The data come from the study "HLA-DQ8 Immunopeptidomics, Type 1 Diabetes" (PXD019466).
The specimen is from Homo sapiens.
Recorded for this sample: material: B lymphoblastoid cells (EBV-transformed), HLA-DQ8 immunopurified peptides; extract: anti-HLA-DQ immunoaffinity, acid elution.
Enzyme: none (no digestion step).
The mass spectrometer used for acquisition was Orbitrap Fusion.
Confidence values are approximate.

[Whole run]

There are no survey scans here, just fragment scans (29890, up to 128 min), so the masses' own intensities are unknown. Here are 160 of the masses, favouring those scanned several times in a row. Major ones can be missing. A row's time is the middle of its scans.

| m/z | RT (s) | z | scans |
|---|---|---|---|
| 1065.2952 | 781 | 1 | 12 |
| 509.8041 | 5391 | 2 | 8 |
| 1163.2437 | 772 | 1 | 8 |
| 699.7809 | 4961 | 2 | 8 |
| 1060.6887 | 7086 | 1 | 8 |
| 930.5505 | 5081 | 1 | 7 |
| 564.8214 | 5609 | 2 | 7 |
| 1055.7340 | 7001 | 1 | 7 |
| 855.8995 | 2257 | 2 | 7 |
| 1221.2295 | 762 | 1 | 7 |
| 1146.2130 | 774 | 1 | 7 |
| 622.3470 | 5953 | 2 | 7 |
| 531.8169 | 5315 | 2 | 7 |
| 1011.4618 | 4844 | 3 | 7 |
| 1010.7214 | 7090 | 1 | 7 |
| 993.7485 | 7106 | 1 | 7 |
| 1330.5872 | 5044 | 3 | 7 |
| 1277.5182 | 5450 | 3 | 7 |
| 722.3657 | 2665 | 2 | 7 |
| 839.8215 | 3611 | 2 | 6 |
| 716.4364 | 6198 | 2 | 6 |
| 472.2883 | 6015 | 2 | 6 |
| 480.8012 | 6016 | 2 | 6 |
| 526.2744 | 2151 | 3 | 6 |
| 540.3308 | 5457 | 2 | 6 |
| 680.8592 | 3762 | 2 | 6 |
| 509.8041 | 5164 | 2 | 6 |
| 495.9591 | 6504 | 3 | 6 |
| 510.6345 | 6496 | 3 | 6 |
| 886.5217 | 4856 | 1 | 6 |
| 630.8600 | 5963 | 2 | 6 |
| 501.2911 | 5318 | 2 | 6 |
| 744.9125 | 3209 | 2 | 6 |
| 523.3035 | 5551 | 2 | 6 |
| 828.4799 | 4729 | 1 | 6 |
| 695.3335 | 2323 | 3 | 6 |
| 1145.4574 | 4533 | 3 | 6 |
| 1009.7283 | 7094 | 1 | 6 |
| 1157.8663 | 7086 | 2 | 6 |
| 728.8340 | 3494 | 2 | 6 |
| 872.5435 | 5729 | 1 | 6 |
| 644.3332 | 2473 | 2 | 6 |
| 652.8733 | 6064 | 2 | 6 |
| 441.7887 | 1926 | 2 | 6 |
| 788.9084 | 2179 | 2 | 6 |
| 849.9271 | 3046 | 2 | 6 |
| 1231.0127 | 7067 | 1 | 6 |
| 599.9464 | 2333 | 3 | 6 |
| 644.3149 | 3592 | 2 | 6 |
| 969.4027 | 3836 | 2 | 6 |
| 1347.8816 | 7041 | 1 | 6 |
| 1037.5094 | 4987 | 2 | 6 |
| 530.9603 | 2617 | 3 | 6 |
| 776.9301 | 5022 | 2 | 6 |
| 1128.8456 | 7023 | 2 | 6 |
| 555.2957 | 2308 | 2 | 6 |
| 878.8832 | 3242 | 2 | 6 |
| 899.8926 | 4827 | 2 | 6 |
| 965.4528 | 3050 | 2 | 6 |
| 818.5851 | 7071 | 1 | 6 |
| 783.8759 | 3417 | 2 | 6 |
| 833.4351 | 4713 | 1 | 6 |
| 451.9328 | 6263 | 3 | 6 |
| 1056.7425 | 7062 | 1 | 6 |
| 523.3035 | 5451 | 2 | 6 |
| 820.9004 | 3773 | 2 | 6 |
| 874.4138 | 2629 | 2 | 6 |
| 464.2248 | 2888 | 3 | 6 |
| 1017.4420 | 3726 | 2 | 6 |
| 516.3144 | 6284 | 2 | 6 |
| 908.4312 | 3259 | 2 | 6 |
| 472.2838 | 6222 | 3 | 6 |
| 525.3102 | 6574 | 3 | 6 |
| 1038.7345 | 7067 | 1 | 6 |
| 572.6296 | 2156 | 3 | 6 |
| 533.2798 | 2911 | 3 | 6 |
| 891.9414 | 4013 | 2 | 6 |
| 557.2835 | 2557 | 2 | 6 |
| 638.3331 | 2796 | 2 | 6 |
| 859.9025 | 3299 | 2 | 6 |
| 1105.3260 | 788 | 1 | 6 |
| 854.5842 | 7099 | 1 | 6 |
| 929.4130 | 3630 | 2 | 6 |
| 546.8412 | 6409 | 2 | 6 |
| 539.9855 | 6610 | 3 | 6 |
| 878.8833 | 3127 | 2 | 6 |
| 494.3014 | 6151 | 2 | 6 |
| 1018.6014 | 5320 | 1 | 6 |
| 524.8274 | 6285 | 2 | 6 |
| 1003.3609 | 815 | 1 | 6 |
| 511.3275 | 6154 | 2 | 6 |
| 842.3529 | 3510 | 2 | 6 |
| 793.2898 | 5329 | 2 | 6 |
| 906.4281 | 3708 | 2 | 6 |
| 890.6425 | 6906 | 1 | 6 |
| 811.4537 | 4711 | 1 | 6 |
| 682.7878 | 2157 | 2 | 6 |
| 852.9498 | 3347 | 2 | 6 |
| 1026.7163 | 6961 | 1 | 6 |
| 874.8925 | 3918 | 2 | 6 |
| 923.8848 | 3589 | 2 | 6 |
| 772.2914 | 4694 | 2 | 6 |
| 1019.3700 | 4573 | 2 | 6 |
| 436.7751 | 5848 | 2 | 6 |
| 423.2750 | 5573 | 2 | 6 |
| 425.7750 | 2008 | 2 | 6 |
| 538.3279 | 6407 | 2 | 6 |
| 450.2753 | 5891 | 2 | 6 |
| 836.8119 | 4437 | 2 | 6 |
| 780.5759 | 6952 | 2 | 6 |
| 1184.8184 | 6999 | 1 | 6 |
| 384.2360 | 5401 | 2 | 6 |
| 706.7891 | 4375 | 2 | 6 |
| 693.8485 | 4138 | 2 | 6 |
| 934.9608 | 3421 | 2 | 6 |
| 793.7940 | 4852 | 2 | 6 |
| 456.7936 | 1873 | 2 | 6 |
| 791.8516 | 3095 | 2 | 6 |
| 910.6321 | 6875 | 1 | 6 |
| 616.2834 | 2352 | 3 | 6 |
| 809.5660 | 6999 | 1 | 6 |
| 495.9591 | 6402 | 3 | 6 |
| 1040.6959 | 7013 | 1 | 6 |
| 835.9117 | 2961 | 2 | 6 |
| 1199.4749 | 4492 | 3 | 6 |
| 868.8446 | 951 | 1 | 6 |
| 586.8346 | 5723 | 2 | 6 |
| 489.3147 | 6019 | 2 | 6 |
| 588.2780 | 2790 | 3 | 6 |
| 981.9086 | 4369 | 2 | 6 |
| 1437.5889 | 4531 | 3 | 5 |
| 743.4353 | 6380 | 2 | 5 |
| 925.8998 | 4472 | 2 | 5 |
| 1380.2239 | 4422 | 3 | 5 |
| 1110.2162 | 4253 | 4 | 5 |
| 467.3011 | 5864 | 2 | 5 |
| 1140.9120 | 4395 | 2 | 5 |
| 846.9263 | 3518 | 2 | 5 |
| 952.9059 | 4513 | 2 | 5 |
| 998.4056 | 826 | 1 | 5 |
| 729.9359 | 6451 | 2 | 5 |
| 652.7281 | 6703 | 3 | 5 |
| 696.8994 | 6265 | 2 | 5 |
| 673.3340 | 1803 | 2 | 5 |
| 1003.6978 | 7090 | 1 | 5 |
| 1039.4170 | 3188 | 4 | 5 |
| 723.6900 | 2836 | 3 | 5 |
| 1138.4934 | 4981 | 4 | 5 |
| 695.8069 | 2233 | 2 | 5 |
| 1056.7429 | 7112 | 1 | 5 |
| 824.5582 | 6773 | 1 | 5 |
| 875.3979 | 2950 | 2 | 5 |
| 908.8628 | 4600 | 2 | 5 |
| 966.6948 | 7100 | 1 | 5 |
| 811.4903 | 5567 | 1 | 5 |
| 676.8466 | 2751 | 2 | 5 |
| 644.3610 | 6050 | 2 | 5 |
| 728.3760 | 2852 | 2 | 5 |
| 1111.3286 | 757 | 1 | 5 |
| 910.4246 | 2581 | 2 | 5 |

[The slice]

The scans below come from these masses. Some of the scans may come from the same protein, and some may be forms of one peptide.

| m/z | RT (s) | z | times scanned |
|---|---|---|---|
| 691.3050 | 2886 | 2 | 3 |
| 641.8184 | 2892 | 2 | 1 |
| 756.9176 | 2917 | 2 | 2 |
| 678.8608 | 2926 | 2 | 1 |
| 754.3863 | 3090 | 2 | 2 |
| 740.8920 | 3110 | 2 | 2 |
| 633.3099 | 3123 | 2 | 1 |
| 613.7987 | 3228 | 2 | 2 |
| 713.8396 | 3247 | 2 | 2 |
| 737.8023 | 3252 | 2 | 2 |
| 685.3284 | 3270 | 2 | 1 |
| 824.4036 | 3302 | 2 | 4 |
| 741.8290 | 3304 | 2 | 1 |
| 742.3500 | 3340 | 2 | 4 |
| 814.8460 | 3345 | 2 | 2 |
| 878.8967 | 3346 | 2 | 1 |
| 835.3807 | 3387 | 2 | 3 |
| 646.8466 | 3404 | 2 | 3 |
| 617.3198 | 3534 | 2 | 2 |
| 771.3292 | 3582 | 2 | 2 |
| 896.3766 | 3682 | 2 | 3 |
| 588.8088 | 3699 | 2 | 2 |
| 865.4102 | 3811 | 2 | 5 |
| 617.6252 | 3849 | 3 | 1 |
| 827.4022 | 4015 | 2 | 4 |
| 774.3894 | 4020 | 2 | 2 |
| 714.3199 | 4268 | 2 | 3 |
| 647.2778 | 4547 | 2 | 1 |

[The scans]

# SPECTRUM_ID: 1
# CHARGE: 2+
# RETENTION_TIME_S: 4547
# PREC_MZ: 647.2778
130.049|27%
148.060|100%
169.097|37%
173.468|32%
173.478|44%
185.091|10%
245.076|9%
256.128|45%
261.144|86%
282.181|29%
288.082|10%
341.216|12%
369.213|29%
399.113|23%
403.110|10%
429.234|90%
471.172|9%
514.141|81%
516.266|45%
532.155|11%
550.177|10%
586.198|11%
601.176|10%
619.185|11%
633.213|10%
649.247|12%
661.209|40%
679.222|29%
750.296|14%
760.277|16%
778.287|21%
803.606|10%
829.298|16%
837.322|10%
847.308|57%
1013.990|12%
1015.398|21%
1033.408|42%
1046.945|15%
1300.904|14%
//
Peak labels: 130.049 = y1-H2O, 148.060 = y1, 169.097 = internal-PA, 185.091 = internal-SP, 245.076 = b2, 256.128 = internal-SPA, 261.144 = y2, 282.181 = internal-PAL, 288.082 = internal-DGD, 369.213 = internal-SPAL, 399.113 = b4-H2O, 403.110 = internal-DGDD, 429.234 = y4, 514.141 = b5-H2O, 516.266 = y5, 532.155 = b5, 661.209 = b6-H2O, 679.222 = b6, 750.296 = a7, 760.277 = b7-H2O, 778.287 = b7, 847.308 = b8-H2O, 1015.398 = b10-H2O, 1033.408 = b10
Proposed sequence: EDGDDFVSPALE - confident
Source protein: Nidogen-1 (NID1, P14543)

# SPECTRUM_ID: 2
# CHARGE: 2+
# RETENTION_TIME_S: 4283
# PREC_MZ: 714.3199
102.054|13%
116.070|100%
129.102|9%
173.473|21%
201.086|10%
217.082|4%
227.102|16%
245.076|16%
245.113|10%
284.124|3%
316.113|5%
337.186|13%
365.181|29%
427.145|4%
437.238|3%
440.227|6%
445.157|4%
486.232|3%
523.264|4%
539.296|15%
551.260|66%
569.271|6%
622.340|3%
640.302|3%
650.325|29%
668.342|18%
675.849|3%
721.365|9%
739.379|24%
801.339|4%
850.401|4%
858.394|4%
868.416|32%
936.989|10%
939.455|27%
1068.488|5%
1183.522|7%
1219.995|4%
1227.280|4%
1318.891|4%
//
Peak labels: 102.054 = a1, 116.070 = y1, 201.086 = internal-AE, 217.082 = internal-ED-CO, 227.102 = b2, 245.076 = internal-ED, 245.113 = y2, 284.124 = b3, 316.113 = internal-AED, 365.181 = b4-H2O, 440.227 = internal-PGVW, 445.157 = internal-EAED, 486.232 = internal-WVAE, 539.296 = internal-PGVWV, 551.260 = b5-H2O, 569.271 = b5, 650.325 = b6-H2O, 668.342 = b6, 721.365 = b7-H2O, 739.379 = b7, 850.401 = b8-H2O, 868.416 = b8, 939.455 = b9, 1068.488 = b10, 1183.522 = b11
Proposed sequence: EPGVWVAEAEDEP - confident
Source protein: Low-density lipoprotein receptor-related protein 10 (LRP10, Q7Z4F1)

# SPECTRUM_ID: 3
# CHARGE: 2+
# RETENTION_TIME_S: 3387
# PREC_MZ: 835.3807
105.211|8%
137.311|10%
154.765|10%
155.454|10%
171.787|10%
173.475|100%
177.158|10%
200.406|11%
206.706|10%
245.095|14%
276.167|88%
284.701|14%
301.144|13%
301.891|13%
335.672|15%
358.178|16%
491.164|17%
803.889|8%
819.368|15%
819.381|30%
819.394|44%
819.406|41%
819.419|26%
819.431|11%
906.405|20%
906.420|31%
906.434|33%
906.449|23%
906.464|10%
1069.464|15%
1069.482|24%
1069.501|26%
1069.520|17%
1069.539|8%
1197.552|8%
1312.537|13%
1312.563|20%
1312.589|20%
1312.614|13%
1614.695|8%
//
Peak labels: 245.095 = b2, 276.167 = y2, 358.178 = b3, 819.394 = y7, 906.434 = y8, 1069.501 = y9, 1197.552 = y10, 1312.589 = y11
Proposed sequence: M[+15.9949]PLDQYSPSFPDTR - confident
Source protein: Fibroblast growth factor receptor 1 (FGFR1, P11362)

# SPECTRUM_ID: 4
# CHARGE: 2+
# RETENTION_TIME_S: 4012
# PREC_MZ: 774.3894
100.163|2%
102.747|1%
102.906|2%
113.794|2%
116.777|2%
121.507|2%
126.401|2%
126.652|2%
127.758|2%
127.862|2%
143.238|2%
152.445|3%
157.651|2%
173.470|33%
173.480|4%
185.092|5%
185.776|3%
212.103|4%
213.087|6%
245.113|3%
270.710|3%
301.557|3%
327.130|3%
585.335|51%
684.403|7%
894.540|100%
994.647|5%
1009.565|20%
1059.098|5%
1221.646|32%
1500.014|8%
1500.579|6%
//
Peak labels: 185.092 = a2, 212.103 = internal-PN, 213.087 = b2, 327.130 = b3, 585.335 = y5, 684.403 = y6, 894.540 = y8, 1009.565 = y9, 1221.646 = y11
Proposed sequence: DPNPDDPLVPEIAR - fairly confident
Source protein: Ubiquitin-conjugating enzyme E2 D2 (UBE2D2, P62837) (or a close relative)

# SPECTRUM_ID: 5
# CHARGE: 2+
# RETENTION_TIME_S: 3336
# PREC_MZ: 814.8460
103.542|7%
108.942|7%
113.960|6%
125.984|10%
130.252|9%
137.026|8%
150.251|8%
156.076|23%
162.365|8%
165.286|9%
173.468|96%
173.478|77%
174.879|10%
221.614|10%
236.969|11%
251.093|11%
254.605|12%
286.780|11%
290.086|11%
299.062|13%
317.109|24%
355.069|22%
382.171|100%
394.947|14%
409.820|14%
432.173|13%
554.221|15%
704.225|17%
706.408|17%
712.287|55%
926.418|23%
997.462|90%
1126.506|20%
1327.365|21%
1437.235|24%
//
Peak labels: 156.076 = y1, 317.109 = b3, 382.171 = y3, 554.221 = y5, 712.287 = y7, 926.418 = y9, 997.462 = y10, 1126.506 = y11
Proposed sequence: SDNWEAITGTGDPEH - confident
Source protein: Cation-independent mannose-6-phosphate receptor (IGF2R, P11717)

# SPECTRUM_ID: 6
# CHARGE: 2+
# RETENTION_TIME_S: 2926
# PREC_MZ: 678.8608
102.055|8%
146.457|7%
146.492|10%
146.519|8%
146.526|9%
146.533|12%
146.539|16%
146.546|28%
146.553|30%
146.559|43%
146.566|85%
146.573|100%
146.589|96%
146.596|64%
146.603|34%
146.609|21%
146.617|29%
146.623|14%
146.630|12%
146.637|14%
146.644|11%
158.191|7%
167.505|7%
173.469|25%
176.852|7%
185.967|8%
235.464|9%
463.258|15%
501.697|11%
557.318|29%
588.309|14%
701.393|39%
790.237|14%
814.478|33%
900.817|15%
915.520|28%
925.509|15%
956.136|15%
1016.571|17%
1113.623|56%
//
Peak labels: 102.055 = imm. E, 463.258 = b9^2, 557.318 = y10^2, 588.309 = y5, 701.393 = y6, 814.478 = y7, 915.520 = y8, 925.509 = b9, 1016.571 = y9, 1113.623 = y10
Proposed sequence: GGEPTTIIRQDLG - confident
Source protein: Nidogen-1 (NID1, P14543)

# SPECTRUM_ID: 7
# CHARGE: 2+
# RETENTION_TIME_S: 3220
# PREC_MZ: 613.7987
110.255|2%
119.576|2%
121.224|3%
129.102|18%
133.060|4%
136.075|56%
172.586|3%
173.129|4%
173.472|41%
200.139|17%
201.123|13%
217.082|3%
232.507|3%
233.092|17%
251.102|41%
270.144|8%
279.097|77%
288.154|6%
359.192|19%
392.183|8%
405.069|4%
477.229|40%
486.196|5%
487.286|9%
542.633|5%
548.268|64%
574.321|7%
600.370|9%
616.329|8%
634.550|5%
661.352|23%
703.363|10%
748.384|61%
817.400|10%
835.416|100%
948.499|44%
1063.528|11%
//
Peak labels: 133.060 = y2, 136.075 = imm. Y, 173.129 = internal-LS-CO, 200.139 = internal-AK, 201.123 = internal-LS, 217.082 = internal-SE, 251.102 = a2, 270.144 = internal-LSS-H2O, 279.097 = b2, 288.154 = internal-LSS, 359.192 = internal-SSLA, 392.183 = b3, 477.229 = y5, 548.268 = y6, 661.352 = y7, 748.384 = y8, 817.400 = y9-H2O, 835.416 = y9, 948.499 = y10, 1063.528 = y11
Proposed sequence: YDLSSLAKSEGG - confident
Source protein: Cation-independent mannose-6-phosphate receptor (IGF2R, P11717)

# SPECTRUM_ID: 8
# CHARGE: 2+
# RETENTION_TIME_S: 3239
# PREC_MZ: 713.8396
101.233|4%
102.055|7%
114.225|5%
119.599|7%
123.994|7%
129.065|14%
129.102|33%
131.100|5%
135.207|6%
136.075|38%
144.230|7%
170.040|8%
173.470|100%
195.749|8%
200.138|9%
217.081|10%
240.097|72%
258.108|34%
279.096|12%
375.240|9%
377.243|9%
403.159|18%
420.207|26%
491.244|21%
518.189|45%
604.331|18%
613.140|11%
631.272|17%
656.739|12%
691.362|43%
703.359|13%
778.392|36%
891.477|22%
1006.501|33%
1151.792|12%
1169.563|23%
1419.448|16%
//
Peak labels: 102.055 = a1, 136.075 = imm. Y, 200.138 = internal-AK, 217.081 = internal-SE, 240.097 = b2-H2O, 258.108 = b2, 279.096 = internal-YD, 403.159 = b3-H2O, 420.207 = y4, 491.244 = y5, 518.189 = b4-H2O, 604.331 = y6, 631.272 = b5-H2O, 691.362 = y7, 778.392 = y8, 891.477 = y9, 1006.501 = y10, 1169.563 = y11
Proposed sequence: EQYDLSSLAKSEG - confident
Source protein: Cation-independent mannose-6-phosphate receptor (IGF2R, P11717)

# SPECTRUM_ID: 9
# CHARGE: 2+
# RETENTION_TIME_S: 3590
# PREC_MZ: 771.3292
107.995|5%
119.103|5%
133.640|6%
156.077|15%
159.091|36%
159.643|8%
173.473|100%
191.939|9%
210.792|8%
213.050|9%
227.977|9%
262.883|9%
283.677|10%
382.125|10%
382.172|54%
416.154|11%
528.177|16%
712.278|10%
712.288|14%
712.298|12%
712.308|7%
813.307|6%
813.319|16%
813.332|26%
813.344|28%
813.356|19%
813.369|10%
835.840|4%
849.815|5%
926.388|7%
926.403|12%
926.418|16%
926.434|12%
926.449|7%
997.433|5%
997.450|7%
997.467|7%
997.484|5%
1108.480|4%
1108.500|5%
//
Compared with scan 5, the neutral mass is about 87.03 Da lighter. Recurring here: scan 5's y1, y3, y7, y9 and y10.
Peak labels: 156.077 = y1, 159.091 = imm. W, 213.050 = b2-NH3, 382.172 = y3, 416.154 = b3, 528.177 = b4-NH3, 712.288 = y7, 712.298 = b6-NH3, 813.332 = y8, 813.344 = b7-NH3, 926.418 = y9, 997.467 = y10, 1108.500 = y11-H2O
Proposed sequence: DNWEAITGTGDPEH - confident
Source protein: Cation-independent mannose-6-phosphate receptor (IGF2R, P11717)

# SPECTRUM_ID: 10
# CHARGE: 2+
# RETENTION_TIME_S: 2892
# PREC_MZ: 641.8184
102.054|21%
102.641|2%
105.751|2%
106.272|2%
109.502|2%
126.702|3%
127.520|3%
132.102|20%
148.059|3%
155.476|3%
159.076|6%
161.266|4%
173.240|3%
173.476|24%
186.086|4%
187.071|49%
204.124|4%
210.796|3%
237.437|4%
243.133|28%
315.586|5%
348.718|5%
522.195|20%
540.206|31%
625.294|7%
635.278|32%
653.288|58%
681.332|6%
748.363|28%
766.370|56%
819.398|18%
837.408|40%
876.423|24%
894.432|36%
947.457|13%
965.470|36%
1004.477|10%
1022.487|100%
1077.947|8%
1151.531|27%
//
Peak labels: 102.054 = a1, 132.102 = y1, 159.076 = internal-GE-CO, 186.086 = internal-GAG, 187.071 = internal-GE, 243.133 = y2-H2O, 522.195 = b5-H2O, 540.206 = b5, 625.294 = a6, 635.278 = b6-H2O, 653.288 = b6, 748.363 = b7-H2O, 766.370 = b7, 819.398 = b8-H2O, 837.408 = b8, 876.423 = b9-H2O, 894.432 = b9, 947.457 = b10-H2O, 965.470 = b10, 1004.477 = b11-H2O, 1022.487 = b11, 1151.531 = b12
Proposed sequence: ESGEHIIAGAGEL - confident
Source protein: Elongation factor 2 (EEF2, P13639)

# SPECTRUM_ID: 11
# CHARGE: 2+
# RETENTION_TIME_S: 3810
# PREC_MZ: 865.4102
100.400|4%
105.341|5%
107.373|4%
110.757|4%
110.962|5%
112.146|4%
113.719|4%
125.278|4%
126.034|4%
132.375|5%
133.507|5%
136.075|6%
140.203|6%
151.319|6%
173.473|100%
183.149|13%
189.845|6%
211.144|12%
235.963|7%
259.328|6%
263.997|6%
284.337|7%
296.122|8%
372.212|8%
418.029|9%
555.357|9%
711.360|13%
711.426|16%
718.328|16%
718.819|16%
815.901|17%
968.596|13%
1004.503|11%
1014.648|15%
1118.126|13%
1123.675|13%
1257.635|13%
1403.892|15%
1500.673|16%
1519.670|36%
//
Peak labels: -
Proposed sequence: unidentified

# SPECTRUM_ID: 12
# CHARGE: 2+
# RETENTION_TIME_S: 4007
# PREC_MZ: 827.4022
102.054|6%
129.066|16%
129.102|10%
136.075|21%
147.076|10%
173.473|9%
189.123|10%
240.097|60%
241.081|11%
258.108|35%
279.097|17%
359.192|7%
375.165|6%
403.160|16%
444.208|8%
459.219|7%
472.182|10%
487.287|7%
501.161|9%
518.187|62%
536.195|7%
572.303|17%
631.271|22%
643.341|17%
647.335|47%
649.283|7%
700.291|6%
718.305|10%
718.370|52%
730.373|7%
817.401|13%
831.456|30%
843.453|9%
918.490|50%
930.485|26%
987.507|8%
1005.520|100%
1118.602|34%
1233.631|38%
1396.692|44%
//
Compared with scan 8, this peptide measures about 227.13 Da heavier. Recurring here: scan 8's b2. Moved by the same mass: that scan's y4 to 647.335 (y7 here), y5 to 718.370 (y8 here), y6 to 831.456 (y9 here), y7 to 918.490 (y10 here), y8 to 1005.520 (y11 here).
Peak labels: 102.054 = a1, 136.075 = imm. Y, 189.123 = y2, 240.097 = b2-H2O, 241.081 = b2-NH3, 258.108 = b2, 279.097 = internal-YD, 359.192 = internal-SSLA, 403.160 = b3-H2O, 518.187 = b4-H2O, 536.195 = b4, 631.271 = b5-H2O, 647.335 = y7, 649.283 = b5, 718.305 = b6-H2O, 718.370 = y8, 831.456 = y9, 918.490 = y10, 987.507 = y11-H2O, 1005.520 = y11, 1118.602 = y12, 1233.631 = y13, 1396.692 = y14
Proposed sequence: EQYDLSSLAKSEGGLG - confident
Source protein: Cation-independent mannose-6-phosphate receptor (IGF2R, P11717)

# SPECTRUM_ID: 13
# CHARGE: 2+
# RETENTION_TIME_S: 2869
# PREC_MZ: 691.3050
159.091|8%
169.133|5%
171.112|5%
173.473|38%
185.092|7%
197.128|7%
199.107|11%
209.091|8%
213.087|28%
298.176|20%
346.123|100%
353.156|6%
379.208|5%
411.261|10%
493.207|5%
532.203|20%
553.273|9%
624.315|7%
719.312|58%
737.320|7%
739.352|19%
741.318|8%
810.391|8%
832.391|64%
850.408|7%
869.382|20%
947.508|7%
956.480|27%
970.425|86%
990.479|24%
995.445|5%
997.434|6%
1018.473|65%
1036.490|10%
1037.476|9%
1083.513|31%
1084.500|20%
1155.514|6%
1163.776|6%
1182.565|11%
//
Peak labels: 159.091 = imm. W, 185.092 = internal-PD-CO, 199.107 = a2, 209.091 = b2-H2O, 213.087 = internal-PD, 346.123 = y3, 353.156 = internal-SGAH, 379.208 = internal-GAHI, 532.203 = y4, 719.312 = b8-H2O, 737.320 = b8, 832.391 = b9-H2O, 850.408 = b9, 997.434 = y9, 1018.473 = b10-H2O, 1036.490 = b10, 1155.514 = y11
Proposed sequence: EPASSGAHIWPDD - fairly confident
Source protein: Inactive rhomboid protein 2 (RHBDF2, Q6PJF5)

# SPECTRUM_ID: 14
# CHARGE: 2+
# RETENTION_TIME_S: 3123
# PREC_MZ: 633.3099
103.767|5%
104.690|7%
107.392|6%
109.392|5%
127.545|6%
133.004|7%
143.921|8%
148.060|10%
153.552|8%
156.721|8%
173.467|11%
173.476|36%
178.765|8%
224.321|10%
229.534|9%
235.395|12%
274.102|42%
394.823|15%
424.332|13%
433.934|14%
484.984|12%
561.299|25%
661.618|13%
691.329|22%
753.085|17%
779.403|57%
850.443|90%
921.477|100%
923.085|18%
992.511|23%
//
Peak labels: 148.060 = y1, 274.102 = b3, 561.299 = y5, 779.403 = y7, 850.443 = y8, 921.477 = y9, 992.511 = y10
Proposed sequence: SDAAAAFAGLSRE - confident
Source protein: L-amino-acid oxidase (IL4I1, Q96RQ9)

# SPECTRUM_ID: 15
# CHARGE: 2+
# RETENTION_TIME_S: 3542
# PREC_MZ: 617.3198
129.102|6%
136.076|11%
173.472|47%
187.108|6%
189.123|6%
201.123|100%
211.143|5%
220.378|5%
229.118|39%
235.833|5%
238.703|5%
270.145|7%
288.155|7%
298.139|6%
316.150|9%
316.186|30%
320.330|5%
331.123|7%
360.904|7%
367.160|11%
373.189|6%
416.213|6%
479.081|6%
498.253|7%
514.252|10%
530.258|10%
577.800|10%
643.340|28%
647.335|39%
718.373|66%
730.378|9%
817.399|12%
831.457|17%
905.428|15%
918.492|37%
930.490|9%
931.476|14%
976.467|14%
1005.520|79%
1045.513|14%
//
Compared with scan 12, the neutral mass is about 420.16 Da lighter. Recurring here: that scan's y2, y7, y8, y9, y10 and y11. Shifted by that mass: that scan's b5 to 229.118 (b2 here).
Peak labels: 189.123 = y2, 201.123 = a2, 229.118 = b2, 288.155 = a3, 298.139 = b3-H2O, 316.150 = b3, 331.123 = internal-SEGG, 416.213 = internal-AKSE, 498.253 = b5-H2O, 514.252 = b11-H2O^2, 647.335 = y7, 718.373 = y8, 831.457 = y9, 918.492 = y10, 931.476 = b9, 1005.520 = y11, 1045.513 = b11
Proposed sequence: DLSSLAKSEGGLG - confident
Source protein: Cation-independent mannose-6-phosphate receptor (IGF2R, P11717)

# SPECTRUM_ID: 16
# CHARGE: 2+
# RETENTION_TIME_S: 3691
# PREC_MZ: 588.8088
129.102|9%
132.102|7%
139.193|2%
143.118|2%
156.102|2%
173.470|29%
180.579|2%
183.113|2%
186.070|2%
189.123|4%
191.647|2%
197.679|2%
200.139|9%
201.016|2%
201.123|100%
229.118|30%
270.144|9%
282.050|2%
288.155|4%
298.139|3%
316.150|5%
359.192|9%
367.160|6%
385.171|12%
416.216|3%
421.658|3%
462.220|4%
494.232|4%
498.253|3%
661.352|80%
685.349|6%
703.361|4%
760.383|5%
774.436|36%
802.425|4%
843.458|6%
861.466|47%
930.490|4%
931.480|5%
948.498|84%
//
Relative to scan 15, the neutral mass is about 57.02 Da lighter. Shared peaks include that scan's b2, b3 and b9. Moved by the same mass: that scan's y2 to 132.102 (y1 here), y8 to 661.352 (y7 here), y9 to 774.436 (y8 here), y10 to 861.466 (y9 here), y11 to 948.498 (y10 here).
Peak labels: 132.102 = y1, 189.123 = y2, 200.139 = internal-AK, 201.123 = a2, 229.118 = b2, 288.155 = a3, 298.139 = b3-H2O, 316.150 = b3, 359.192 = internal-SSLA, 385.171 = b4-H2O, 416.216 = internal-AKSE, 462.220 = y5, 498.253 = b5-H2O, 661.352 = y7, 774.436 = y8, 802.425 = b8, 843.458 = y9-H2O, 861.466 = y9, 930.490 = y10-H2O, 931.480 = b9, 948.498 = y10
Proposed sequence: DLSSLAKSEGGL - confident
Source protein: Cation-independent mannose-6-phosphate receptor (IGF2R, P11717)

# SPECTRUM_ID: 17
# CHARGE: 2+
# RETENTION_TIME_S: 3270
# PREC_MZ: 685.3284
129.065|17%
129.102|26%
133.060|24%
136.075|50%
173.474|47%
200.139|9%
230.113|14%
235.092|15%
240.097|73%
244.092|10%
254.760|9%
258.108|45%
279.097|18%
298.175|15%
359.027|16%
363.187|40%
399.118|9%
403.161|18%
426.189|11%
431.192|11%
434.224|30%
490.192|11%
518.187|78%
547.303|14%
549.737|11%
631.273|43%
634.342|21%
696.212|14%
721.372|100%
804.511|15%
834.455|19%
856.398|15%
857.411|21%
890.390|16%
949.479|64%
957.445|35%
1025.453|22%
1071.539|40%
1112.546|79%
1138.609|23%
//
Compared with scan 8, the neutral mass is about 57.02 Da lighter. Shared peaks include that scan's b2. Moved by the same mass: scan 8's y4 to 363.187 (y3 here), y5 to 434.224 (y4 here), y6 to 547.303 (y5 here), y7 to 634.342 (y6 here), y8 to 721.372 (y7 here).
Peak labels: 136.075 = imm. Y, 200.139 = internal-AK, 230.113 = a2, 235.092 = y2, 240.097 = b2-H2O, 258.108 = b2, 279.097 = internal-YD, 363.187 = y3, 403.161 = b3-H2O, 434.224 = y4, 518.187 = b4-H2O, 547.303 = y5, 631.273 = b5-H2O, 634.342 = y6, 721.372 = y7, 834.455 = y8, 949.479 = y9, 1112.546 = y10
Proposed sequence: EQYDLSSLAKSE - confident
Source protein: Cation-independent mannose-6-phosphate receptor (IGF2R, P11717)

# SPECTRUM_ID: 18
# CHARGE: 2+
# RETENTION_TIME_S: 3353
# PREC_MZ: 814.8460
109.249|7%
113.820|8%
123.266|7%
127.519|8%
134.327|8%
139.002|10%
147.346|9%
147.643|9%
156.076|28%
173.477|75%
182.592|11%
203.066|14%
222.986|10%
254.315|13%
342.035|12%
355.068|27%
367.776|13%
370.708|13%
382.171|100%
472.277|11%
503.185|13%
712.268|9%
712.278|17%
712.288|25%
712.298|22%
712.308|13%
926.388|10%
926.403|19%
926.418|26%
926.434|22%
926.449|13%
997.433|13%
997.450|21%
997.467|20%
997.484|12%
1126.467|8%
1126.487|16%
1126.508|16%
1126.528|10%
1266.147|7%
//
The same precursor as scan 5 and at about the same time. The peaks in common include that scan's y1, y3, y7, y9, y10 and y11.
Peak labels: 156.076 = y1, 203.066 = b2, 382.171 = y3, 503.185 = b4, 712.288 = y7, 926.418 = y9, 997.467 = y10, 1126.508 = y11
Proposed sequence: SDNWEAITGTGDPEH - confident
Source protein: Cation-independent mannose-6-phosphate receptor (IGF2R, P11717)

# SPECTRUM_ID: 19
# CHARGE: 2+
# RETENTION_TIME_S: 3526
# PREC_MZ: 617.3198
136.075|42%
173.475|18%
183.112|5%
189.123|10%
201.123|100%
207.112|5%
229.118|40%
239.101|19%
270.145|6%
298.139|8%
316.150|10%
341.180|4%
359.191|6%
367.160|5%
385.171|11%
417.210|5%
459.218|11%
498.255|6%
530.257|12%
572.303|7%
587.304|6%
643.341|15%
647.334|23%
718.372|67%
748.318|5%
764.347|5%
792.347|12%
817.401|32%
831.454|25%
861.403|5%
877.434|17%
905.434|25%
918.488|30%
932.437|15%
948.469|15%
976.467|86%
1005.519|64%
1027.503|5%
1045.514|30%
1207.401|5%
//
Same precursor as scan 15 and at about the same time. Shared peaks include scan 15's b3, b11, y2, y7, y8, y9, y10 and y11.
Peak labels: 189.123 = y2, 201.123 = a2, 229.118 = b2, 298.139 = b3-H2O, 316.150 = b3, 359.191 = internal-SSLA, 385.171 = b4-H2O, 498.255 = b5-H2O, 587.304 = b6, 647.334 = y7, 718.372 = y8, 831.454 = y9, 918.488 = y10, 1005.519 = y11, 1027.503 = b11-H2O, 1045.514 = b11
Proposed sequence: DLSSLAKSEGGLG - confident
Source protein: Cation-independent mannose-6-phosphate receptor (IGF2R, P11717)

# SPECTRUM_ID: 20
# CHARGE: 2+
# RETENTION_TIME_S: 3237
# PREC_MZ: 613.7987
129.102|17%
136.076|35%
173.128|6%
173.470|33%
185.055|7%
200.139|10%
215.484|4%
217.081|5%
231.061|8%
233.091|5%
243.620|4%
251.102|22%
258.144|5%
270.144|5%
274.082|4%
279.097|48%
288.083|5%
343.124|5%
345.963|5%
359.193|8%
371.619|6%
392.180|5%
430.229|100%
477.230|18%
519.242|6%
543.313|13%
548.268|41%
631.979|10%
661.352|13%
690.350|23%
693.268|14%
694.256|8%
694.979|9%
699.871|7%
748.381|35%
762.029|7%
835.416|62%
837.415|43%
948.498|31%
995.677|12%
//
The same precursor as scan 7 and at about the same time. The peaks in common include that scan's b2, b3, y5, y6, y7, y8, y9 and y10.
Peak labels: 136.076 = imm. Y, 200.139 = internal-AK, 217.081 = internal-SE, 251.102 = a2, 279.097 = b2, 359.193 = internal-SSLA, 392.180 = b3, 477.230 = y5, 548.268 = y6, 661.352 = y7, 748.381 = y8, 835.416 = y9, 948.498 = y10
Proposed sequence: YDLSSLAKSEGG - confident
Source protein: Cation-independent mannose-6-phosphate receptor (IGF2R, P11717)

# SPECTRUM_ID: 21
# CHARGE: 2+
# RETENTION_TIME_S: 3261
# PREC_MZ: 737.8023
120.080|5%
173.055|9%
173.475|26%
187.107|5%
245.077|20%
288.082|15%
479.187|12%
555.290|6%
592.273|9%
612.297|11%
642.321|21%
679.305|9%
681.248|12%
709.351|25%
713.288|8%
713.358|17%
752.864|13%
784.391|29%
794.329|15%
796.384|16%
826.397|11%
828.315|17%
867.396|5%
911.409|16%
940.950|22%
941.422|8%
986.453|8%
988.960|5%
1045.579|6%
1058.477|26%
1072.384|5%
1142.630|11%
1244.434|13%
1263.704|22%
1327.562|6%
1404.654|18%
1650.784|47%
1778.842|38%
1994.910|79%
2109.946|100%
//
Peak labels: 120.080 = imm. F, 173.055 = b2, 288.082 = b3, 612.297 = y5, 709.351 = y6, 796.384 = y7, 911.409 = y8, 1058.477 = y9, 1244.434 = b11
Proposed sequence: GDDEFDSPHEDIV - confident
Source protein: Syntaxin-11 (STX11, O75558)

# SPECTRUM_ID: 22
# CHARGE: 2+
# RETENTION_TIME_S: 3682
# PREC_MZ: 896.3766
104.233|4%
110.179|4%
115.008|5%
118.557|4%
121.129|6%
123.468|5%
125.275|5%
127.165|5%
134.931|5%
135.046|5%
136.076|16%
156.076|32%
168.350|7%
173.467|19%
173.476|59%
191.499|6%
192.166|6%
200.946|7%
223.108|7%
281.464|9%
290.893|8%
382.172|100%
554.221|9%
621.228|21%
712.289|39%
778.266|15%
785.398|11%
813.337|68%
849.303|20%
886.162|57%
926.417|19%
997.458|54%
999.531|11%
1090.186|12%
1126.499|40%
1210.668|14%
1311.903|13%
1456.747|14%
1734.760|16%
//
Relative to scan 5, this peptide measures about 163.06 Da heavier. Recurring here: that scan's y1, y3, y5, y7, y9, y10 and y11.
Peak labels: 136.076 = imm. Y, 156.076 = y1, 223.108 = a2, 382.172 = y3, 554.221 = y5, 712.289 = y7, 778.266 = b6-NH3, 813.337 = y8, 849.303 = b7-NH3, 926.417 = y9, 997.458 = y10, 1126.499 = y11
Proposed sequence: YSDNWEAITGTGDPEH - confident
Source protein: Cation-independent mannose-6-phosphate receptor (IGF2R, P11717)

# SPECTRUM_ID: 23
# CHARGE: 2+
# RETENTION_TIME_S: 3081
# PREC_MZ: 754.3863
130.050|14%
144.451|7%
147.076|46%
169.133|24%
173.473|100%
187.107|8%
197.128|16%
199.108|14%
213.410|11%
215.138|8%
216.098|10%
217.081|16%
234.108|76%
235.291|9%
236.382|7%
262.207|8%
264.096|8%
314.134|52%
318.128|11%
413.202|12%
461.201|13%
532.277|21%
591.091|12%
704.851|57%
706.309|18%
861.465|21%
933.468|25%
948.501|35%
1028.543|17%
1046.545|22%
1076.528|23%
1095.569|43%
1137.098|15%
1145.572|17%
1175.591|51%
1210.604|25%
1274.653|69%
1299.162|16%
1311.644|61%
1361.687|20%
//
Peak labels: 130.050 = y1-NH3, 147.076 = y1, 169.133 = a2, 187.107 = internal-VS, 197.128 = b2, 199.108 = internal-PT, 216.098 = y2-H2O, 217.081 = y2-NH3, 234.108 = y2, 314.134 = internal-PTD, 413.202 = b4, 461.201 = internal-PTDF, 704.851 = y13^2, 861.465 = y8, 933.468 = b9, 948.501 = y9, 1028.543 = b10-H2O, 1046.545 = b10, 1095.569 = y10, 1175.591 = b11, 1210.604 = y11, 1274.653 = b12, 1311.644 = y12, 1361.687 = b13
Proposed sequence: VPTDFSSAKIEVSQ - confident
Source protein: Leukocyte surface antigen CD47 (CD47, Q08722)

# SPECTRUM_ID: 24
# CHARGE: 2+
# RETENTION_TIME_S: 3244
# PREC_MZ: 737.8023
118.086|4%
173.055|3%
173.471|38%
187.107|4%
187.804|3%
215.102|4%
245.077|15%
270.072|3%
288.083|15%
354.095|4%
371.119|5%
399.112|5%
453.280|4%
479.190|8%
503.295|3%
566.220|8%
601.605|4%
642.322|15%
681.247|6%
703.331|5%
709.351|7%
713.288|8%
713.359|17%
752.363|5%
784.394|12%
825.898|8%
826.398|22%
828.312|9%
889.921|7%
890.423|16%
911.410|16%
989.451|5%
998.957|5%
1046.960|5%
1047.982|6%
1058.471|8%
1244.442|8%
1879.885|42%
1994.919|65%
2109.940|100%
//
Same precursor as scan 21 and at about the same time. Shared peaks include scan 21's b2, b3, b11, y6, y8 and y9.
Peak labels: 118.086 = y1, 173.055 = b2, 270.072 = b3-H2O, 288.083 = b3, 399.112 = b4-H2O, 709.351 = y6, 911.410 = y8, 1058.471 = y9, 1244.442 = b11
Proposed sequence: GDDEFDSPHEDIV - fairly confident
Source protein: Syntaxin-11 (STX11, O75558)

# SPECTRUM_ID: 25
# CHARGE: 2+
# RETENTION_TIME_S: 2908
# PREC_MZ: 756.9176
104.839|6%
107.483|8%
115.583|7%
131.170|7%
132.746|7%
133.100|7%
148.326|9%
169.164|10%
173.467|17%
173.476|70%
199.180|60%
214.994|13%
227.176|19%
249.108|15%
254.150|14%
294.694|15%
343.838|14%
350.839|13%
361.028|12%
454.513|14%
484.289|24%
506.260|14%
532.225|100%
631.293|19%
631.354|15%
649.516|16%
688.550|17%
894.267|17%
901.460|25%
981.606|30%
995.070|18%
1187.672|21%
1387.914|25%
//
Peak labels: 199.180 = a2, 227.176 = b2, 249.108 = y2, 532.225 = y5, 631.293 = y6, 901.460 = y9, 981.606 = b10
Proposed sequence: LIGTLNAAKVPADTE - fairly confident
Source protein: Triosephosphate isomerase (TPI1, P60174)

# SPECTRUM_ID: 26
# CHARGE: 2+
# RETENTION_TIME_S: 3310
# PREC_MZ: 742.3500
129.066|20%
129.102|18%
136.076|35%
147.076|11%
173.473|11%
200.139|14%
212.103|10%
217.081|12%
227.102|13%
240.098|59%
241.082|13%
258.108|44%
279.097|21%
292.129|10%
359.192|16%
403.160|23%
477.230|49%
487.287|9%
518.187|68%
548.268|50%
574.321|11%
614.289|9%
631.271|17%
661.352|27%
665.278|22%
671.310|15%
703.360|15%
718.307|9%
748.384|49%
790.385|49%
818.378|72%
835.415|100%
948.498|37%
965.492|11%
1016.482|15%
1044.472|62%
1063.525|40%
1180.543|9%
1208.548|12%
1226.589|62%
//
Compared with scan 8, this peptide measures about 57.02 Da heavier. Shared peaks include that scan's b2. Shifted by that mass: that scan's y4 to 477.230 (y5 here), y5 to 548.268 (y6 here), y6 to 661.352 (y7 here), y7 to 748.384 (y8 here), y8 to 835.415 (y9 here).
Peak labels: 136.076 = imm. Y, 200.139 = internal-AK, 217.081 = internal-SE, 240.098 = b2-H2O, 241.082 = b2-NH3, 258.108 = b2, 279.097 = internal-YD, 292.129 = internal-QY, 359.192 = internal-SSLA, 403.160 = b3-H2O, 477.230 = y5, 518.187 = b4-H2O, 548.268 = y6, 631.271 = b5-H2O, 661.352 = y7, 718.307 = b6-H2O, 748.384 = y8, 835.415 = y9, 948.498 = y10, 1063.525 = y11, 1226.589 = y12
Proposed sequence: EQYDLSSLAKSEGG - confident
Source protein: Cation-independent mannose-6-phosphate receptor (IGF2R, P11717)

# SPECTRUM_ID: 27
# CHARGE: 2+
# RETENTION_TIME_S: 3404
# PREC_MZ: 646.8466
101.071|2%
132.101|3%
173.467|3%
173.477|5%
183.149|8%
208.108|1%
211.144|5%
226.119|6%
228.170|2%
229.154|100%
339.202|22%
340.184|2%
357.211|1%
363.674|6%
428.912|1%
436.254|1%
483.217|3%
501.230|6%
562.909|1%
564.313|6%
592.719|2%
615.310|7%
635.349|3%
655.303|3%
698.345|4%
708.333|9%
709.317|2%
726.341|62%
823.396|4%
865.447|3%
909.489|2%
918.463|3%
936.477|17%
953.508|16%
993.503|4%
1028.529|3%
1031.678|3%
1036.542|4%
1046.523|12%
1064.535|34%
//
Peak labels: 101.071 = imm. Q, 132.101 = y1, 211.144 = y2-H2O, 226.119 = internal-PQ, 229.154 = y2, 339.202 = y3-H2O, 340.184 = y3-NH3, 357.211 = y3, 436.254 = internal-PQPL, 483.217 = b6-H2O, 501.230 = b6, 564.313 = internal-PQPLQ, 698.345 = a8, 708.333 = b8-H2O, 709.317 = b8-NH3, 726.341 = b8, 823.396 = b9, 918.463 = b10-H2O, 936.477 = b10, 1036.542 = a11, 1046.523 = b11-H2O, 1064.535 = b11
Proposed sequence: APTGSSPQPLQPL - confident
Source protein: Interleukin-2 receptor subunit beta (IL2RB, P14784)

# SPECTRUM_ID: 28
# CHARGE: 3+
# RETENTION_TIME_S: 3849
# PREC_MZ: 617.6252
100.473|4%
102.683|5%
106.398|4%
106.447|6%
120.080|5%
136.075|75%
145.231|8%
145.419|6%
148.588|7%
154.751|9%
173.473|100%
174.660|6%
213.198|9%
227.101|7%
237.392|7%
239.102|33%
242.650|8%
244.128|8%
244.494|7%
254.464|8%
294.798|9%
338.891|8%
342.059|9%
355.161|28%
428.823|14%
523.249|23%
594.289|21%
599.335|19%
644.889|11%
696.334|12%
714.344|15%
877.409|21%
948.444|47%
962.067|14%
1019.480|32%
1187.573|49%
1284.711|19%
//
Peak labels: 136.075 = imm. Y, 227.101 = internal-PE, 239.102 = y2, 355.161 = internal-PEQ, 523.249 = internal-PAPEQ, 594.289 = internal-PAPEQA, 696.334 = b7-H2O, 714.344 = b7, 877.409 = b8, 948.444 = b9, 1019.480 = b10, 1187.573 = b12
Proposed sequence: SPPPYTAYAAPAPEQAYG - fairly confident
Source protein: Pleckstrin homology domain-containing family B member 2 (PLEKHB2, Q96CS7)

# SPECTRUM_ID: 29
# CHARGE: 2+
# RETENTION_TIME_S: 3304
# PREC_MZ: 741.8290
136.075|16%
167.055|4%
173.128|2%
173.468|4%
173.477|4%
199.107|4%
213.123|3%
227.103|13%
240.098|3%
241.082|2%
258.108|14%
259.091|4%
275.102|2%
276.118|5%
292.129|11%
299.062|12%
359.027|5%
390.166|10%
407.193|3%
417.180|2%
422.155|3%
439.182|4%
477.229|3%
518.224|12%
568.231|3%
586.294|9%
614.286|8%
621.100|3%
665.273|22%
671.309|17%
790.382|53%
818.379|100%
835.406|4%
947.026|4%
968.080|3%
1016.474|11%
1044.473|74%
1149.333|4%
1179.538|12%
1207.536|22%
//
Peak labels: 136.075 = imm. Y, 199.107 = internal-PE-CO, 227.103 = internal-PE, 258.108 = y2-H2O, 259.091 = y2-NH3, 276.118 = y2, 292.129 = internal-YQ, 390.166 = internal-PEY, 422.155 = y3-NH3, 439.182 = y3, 518.224 = internal-PEYQ, 568.231 = y4, 586.294 = a6, 614.286 = b6, 665.273 = y5, 671.309 = b7, 790.382 = a8, 818.379 = b8, 1016.474 = a10, 1044.473 = b10, 1179.538 = a11, 1207.536 = b11
Proposed sequence: DRDAGVGFPEYQE - confident
Source protein: Cation-independent mannose-6-phosphate receptor (IGF2R, P11717)

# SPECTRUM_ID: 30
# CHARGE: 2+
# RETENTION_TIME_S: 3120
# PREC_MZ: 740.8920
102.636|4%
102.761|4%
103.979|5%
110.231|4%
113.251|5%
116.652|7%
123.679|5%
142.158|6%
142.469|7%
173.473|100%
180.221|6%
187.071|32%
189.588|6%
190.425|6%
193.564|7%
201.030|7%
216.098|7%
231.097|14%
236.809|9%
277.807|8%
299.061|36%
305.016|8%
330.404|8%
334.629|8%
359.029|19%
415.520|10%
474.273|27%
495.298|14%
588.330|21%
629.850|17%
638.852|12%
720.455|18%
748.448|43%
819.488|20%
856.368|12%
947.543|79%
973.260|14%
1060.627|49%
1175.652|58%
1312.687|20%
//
Peak labels: 187.071 = y2-H2O, 231.097 = internal-TE, 474.273 = b10^2, 588.330 = b12^2, 629.850 = b13-H2O^2, 638.852 = b13^2, 720.455 = a8, 748.448 = b8, 819.488 = b9, 947.543 = b10, 1060.627 = b11, 1175.652 = b12, 1312.687 = y13
Proposed sequence: APGPGRLVAQLDTEG - confident
Source protein: Immunoglobulin superfamily member 8 (IGSF8, Q969P0)

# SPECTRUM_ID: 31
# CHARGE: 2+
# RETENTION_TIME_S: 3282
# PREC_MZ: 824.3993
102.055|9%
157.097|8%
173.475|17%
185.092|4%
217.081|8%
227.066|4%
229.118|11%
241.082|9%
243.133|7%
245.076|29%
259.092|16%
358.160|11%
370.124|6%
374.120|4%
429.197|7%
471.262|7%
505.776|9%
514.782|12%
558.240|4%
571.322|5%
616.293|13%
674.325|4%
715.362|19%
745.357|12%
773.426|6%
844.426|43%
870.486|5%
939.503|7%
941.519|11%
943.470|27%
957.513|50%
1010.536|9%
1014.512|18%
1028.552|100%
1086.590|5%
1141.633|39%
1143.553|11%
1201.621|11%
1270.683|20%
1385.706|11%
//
Peak labels: 102.055 = imm. E, 157.097 = a2, 185.092 = b2, 243.133 = internal-LE, 245.076 = y2-H2O, 358.160 = internal-LED, 374.120 = internal-EDE, 429.197 = internal-ALED, 505.776 = b11-H2O^2, 514.782 = b11^2, 571.322 = b12^2, 674.325 = b7, 745.357 = b8, 844.426 = b9, 939.503 = b10-H2O, 957.513 = b10, 1010.536 = b11-H2O, 1028.552 = b11, 1141.633 = b12, 1270.683 = b13, 1385.706 = b14
Proposed sequence: SPPGPHTAVLALEDED - confident
Source protein: Low-density lipoprotein receptor-related protein 10 (LRP10, Q7Z4F1)

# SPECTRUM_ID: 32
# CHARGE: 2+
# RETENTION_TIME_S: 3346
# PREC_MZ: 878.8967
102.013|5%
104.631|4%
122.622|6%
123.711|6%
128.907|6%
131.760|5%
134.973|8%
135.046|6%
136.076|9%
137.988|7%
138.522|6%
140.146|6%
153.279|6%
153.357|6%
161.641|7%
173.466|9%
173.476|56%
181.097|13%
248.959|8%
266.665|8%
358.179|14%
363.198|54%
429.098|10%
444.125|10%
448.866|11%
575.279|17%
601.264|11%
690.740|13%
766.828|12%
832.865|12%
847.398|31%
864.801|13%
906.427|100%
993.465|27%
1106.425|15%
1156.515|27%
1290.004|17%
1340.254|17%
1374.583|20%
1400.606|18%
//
Against scan 3, the neutral mass is about 87.03 Da heavier. Shared peaks include scan 3's b3. Moved by the same mass: that scan's y2 to 363.198 (y3 here), y7 to 906.427 (y8 here), y8 to 993.465 (y9 here), y9 to 1156.515 (y10 here).
Peak labels: 136.076 = imm. Y, 181.097 = b2-CH4SO, 358.179 = b3, 363.198 = y3, 575.279 = y5, 601.264 = b5, 906.427 = y8, 993.465 = y9, 1156.515 = y10
Proposed sequence: M[+15.9949]PLDQYSPSFPDTRS - fairly confident
Source protein: Fibroblast growth factor receptor 1 (FGFR1, P11362)

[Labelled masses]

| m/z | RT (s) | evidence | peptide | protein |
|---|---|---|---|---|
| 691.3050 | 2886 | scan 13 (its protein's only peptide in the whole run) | EPASSGAHIWPDD | RHBDF2 (rests on one peptide) |
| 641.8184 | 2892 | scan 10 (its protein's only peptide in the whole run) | ESGEHIIAGAGEL | EEF2 (rests on one peptide) |
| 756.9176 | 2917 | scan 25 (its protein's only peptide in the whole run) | LIGTLNAAKVPADTE | TPI1 (rests on one peptide) |
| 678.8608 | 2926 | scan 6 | GGEPTTIIRQDLG | NID1 |
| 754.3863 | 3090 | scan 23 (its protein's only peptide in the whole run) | VPTDFSSAKIEVSQ | CD47 (rests on one peptide) |
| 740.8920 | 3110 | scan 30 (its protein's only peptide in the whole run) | APGPGRLVAQLDTEG | IGSF8 (rests on one peptide) |
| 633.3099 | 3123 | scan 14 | SDAAAAFAGLSRE | IL4I1 |
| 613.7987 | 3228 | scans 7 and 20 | YDLSSLAKSEGG | IGF2R |
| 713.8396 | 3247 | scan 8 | EQYDLSSLAKSEG | IGF2R |
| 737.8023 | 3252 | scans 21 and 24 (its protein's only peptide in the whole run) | GDDEFDSPHEDIV | STX11 (rests on one peptide) |
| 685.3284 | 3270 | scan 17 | EQYDLSSLAKSE | IGF2R |
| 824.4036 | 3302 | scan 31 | SPPGPHTAVLALEDED | LRP10 |
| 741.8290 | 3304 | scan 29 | DRDAGVGFPEYQE | IGF2R |
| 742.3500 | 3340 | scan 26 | EQYDLSSLAKSEGG | IGF2R |
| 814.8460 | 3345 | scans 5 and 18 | SDNWEAITGTGDPEH | IGF2R |
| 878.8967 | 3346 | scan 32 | M[+15.9949]PLDQYSPSFPDTRS | FGFR1 |
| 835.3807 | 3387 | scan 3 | M[+15.9949]PLDQYSPSFPDTR | FGFR1 |
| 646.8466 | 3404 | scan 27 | APTGSSPQPLQPL | IL2RB |
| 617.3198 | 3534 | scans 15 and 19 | DLSSLAKSEGGLG | IGF2R |
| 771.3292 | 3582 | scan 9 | DNWEAITGTGDPEH | IGF2R |
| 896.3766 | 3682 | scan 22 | YSDNWEAITGTGDPEH | IGF2R |
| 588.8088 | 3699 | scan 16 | DLSSLAKSEGGL | IGF2R |
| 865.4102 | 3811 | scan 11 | unlabelled | - |
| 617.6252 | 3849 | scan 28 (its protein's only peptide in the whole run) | SPPPYTAYAAPAPEQAYG | PLEKHB2 (rests on one peptide) |
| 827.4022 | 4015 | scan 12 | EQYDLSSLAKSEGGLG | IGF2R |
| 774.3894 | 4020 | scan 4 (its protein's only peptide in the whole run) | DPNPDDPLVPEIAR | UBE2D2 (or a close relative) (rests on one peptide) |
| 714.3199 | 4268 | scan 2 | EPGVWVAEAEDEP | LRP10 |
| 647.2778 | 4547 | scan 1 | EDGDDFVSPALE | NID1 |

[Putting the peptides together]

- Scans 1 and 6: 2 peptides of Nidogen-1 (NID1, P14543). These scans cover residues 47-58 and 1009-1021 of its 1247 residues.
- Scans 2 and 31: 2 peptides of Low-density lipoprotein receptor-related protein 10 (LRP10, Q7Z4F1). These scans cover residues 674-689 and 698-710 of its 713 residues.
- Scans 3 and 32: 2 peptides of Fibroblast growth factor receptor 1 (FGFR1, P11362). These scans cover residues 771-785 of its 822 residues.
- Scans 5, 7, 8, 9, 12, 15, 16, 17, 18, 19, 20, 22, 26 and 29: 11 peptides of Cation-independent mannose-6-phosphate receptor (IGF2R, P11717). These scans cover residues 732-744, 776-791 and 1387-1402 of its 2491 residues.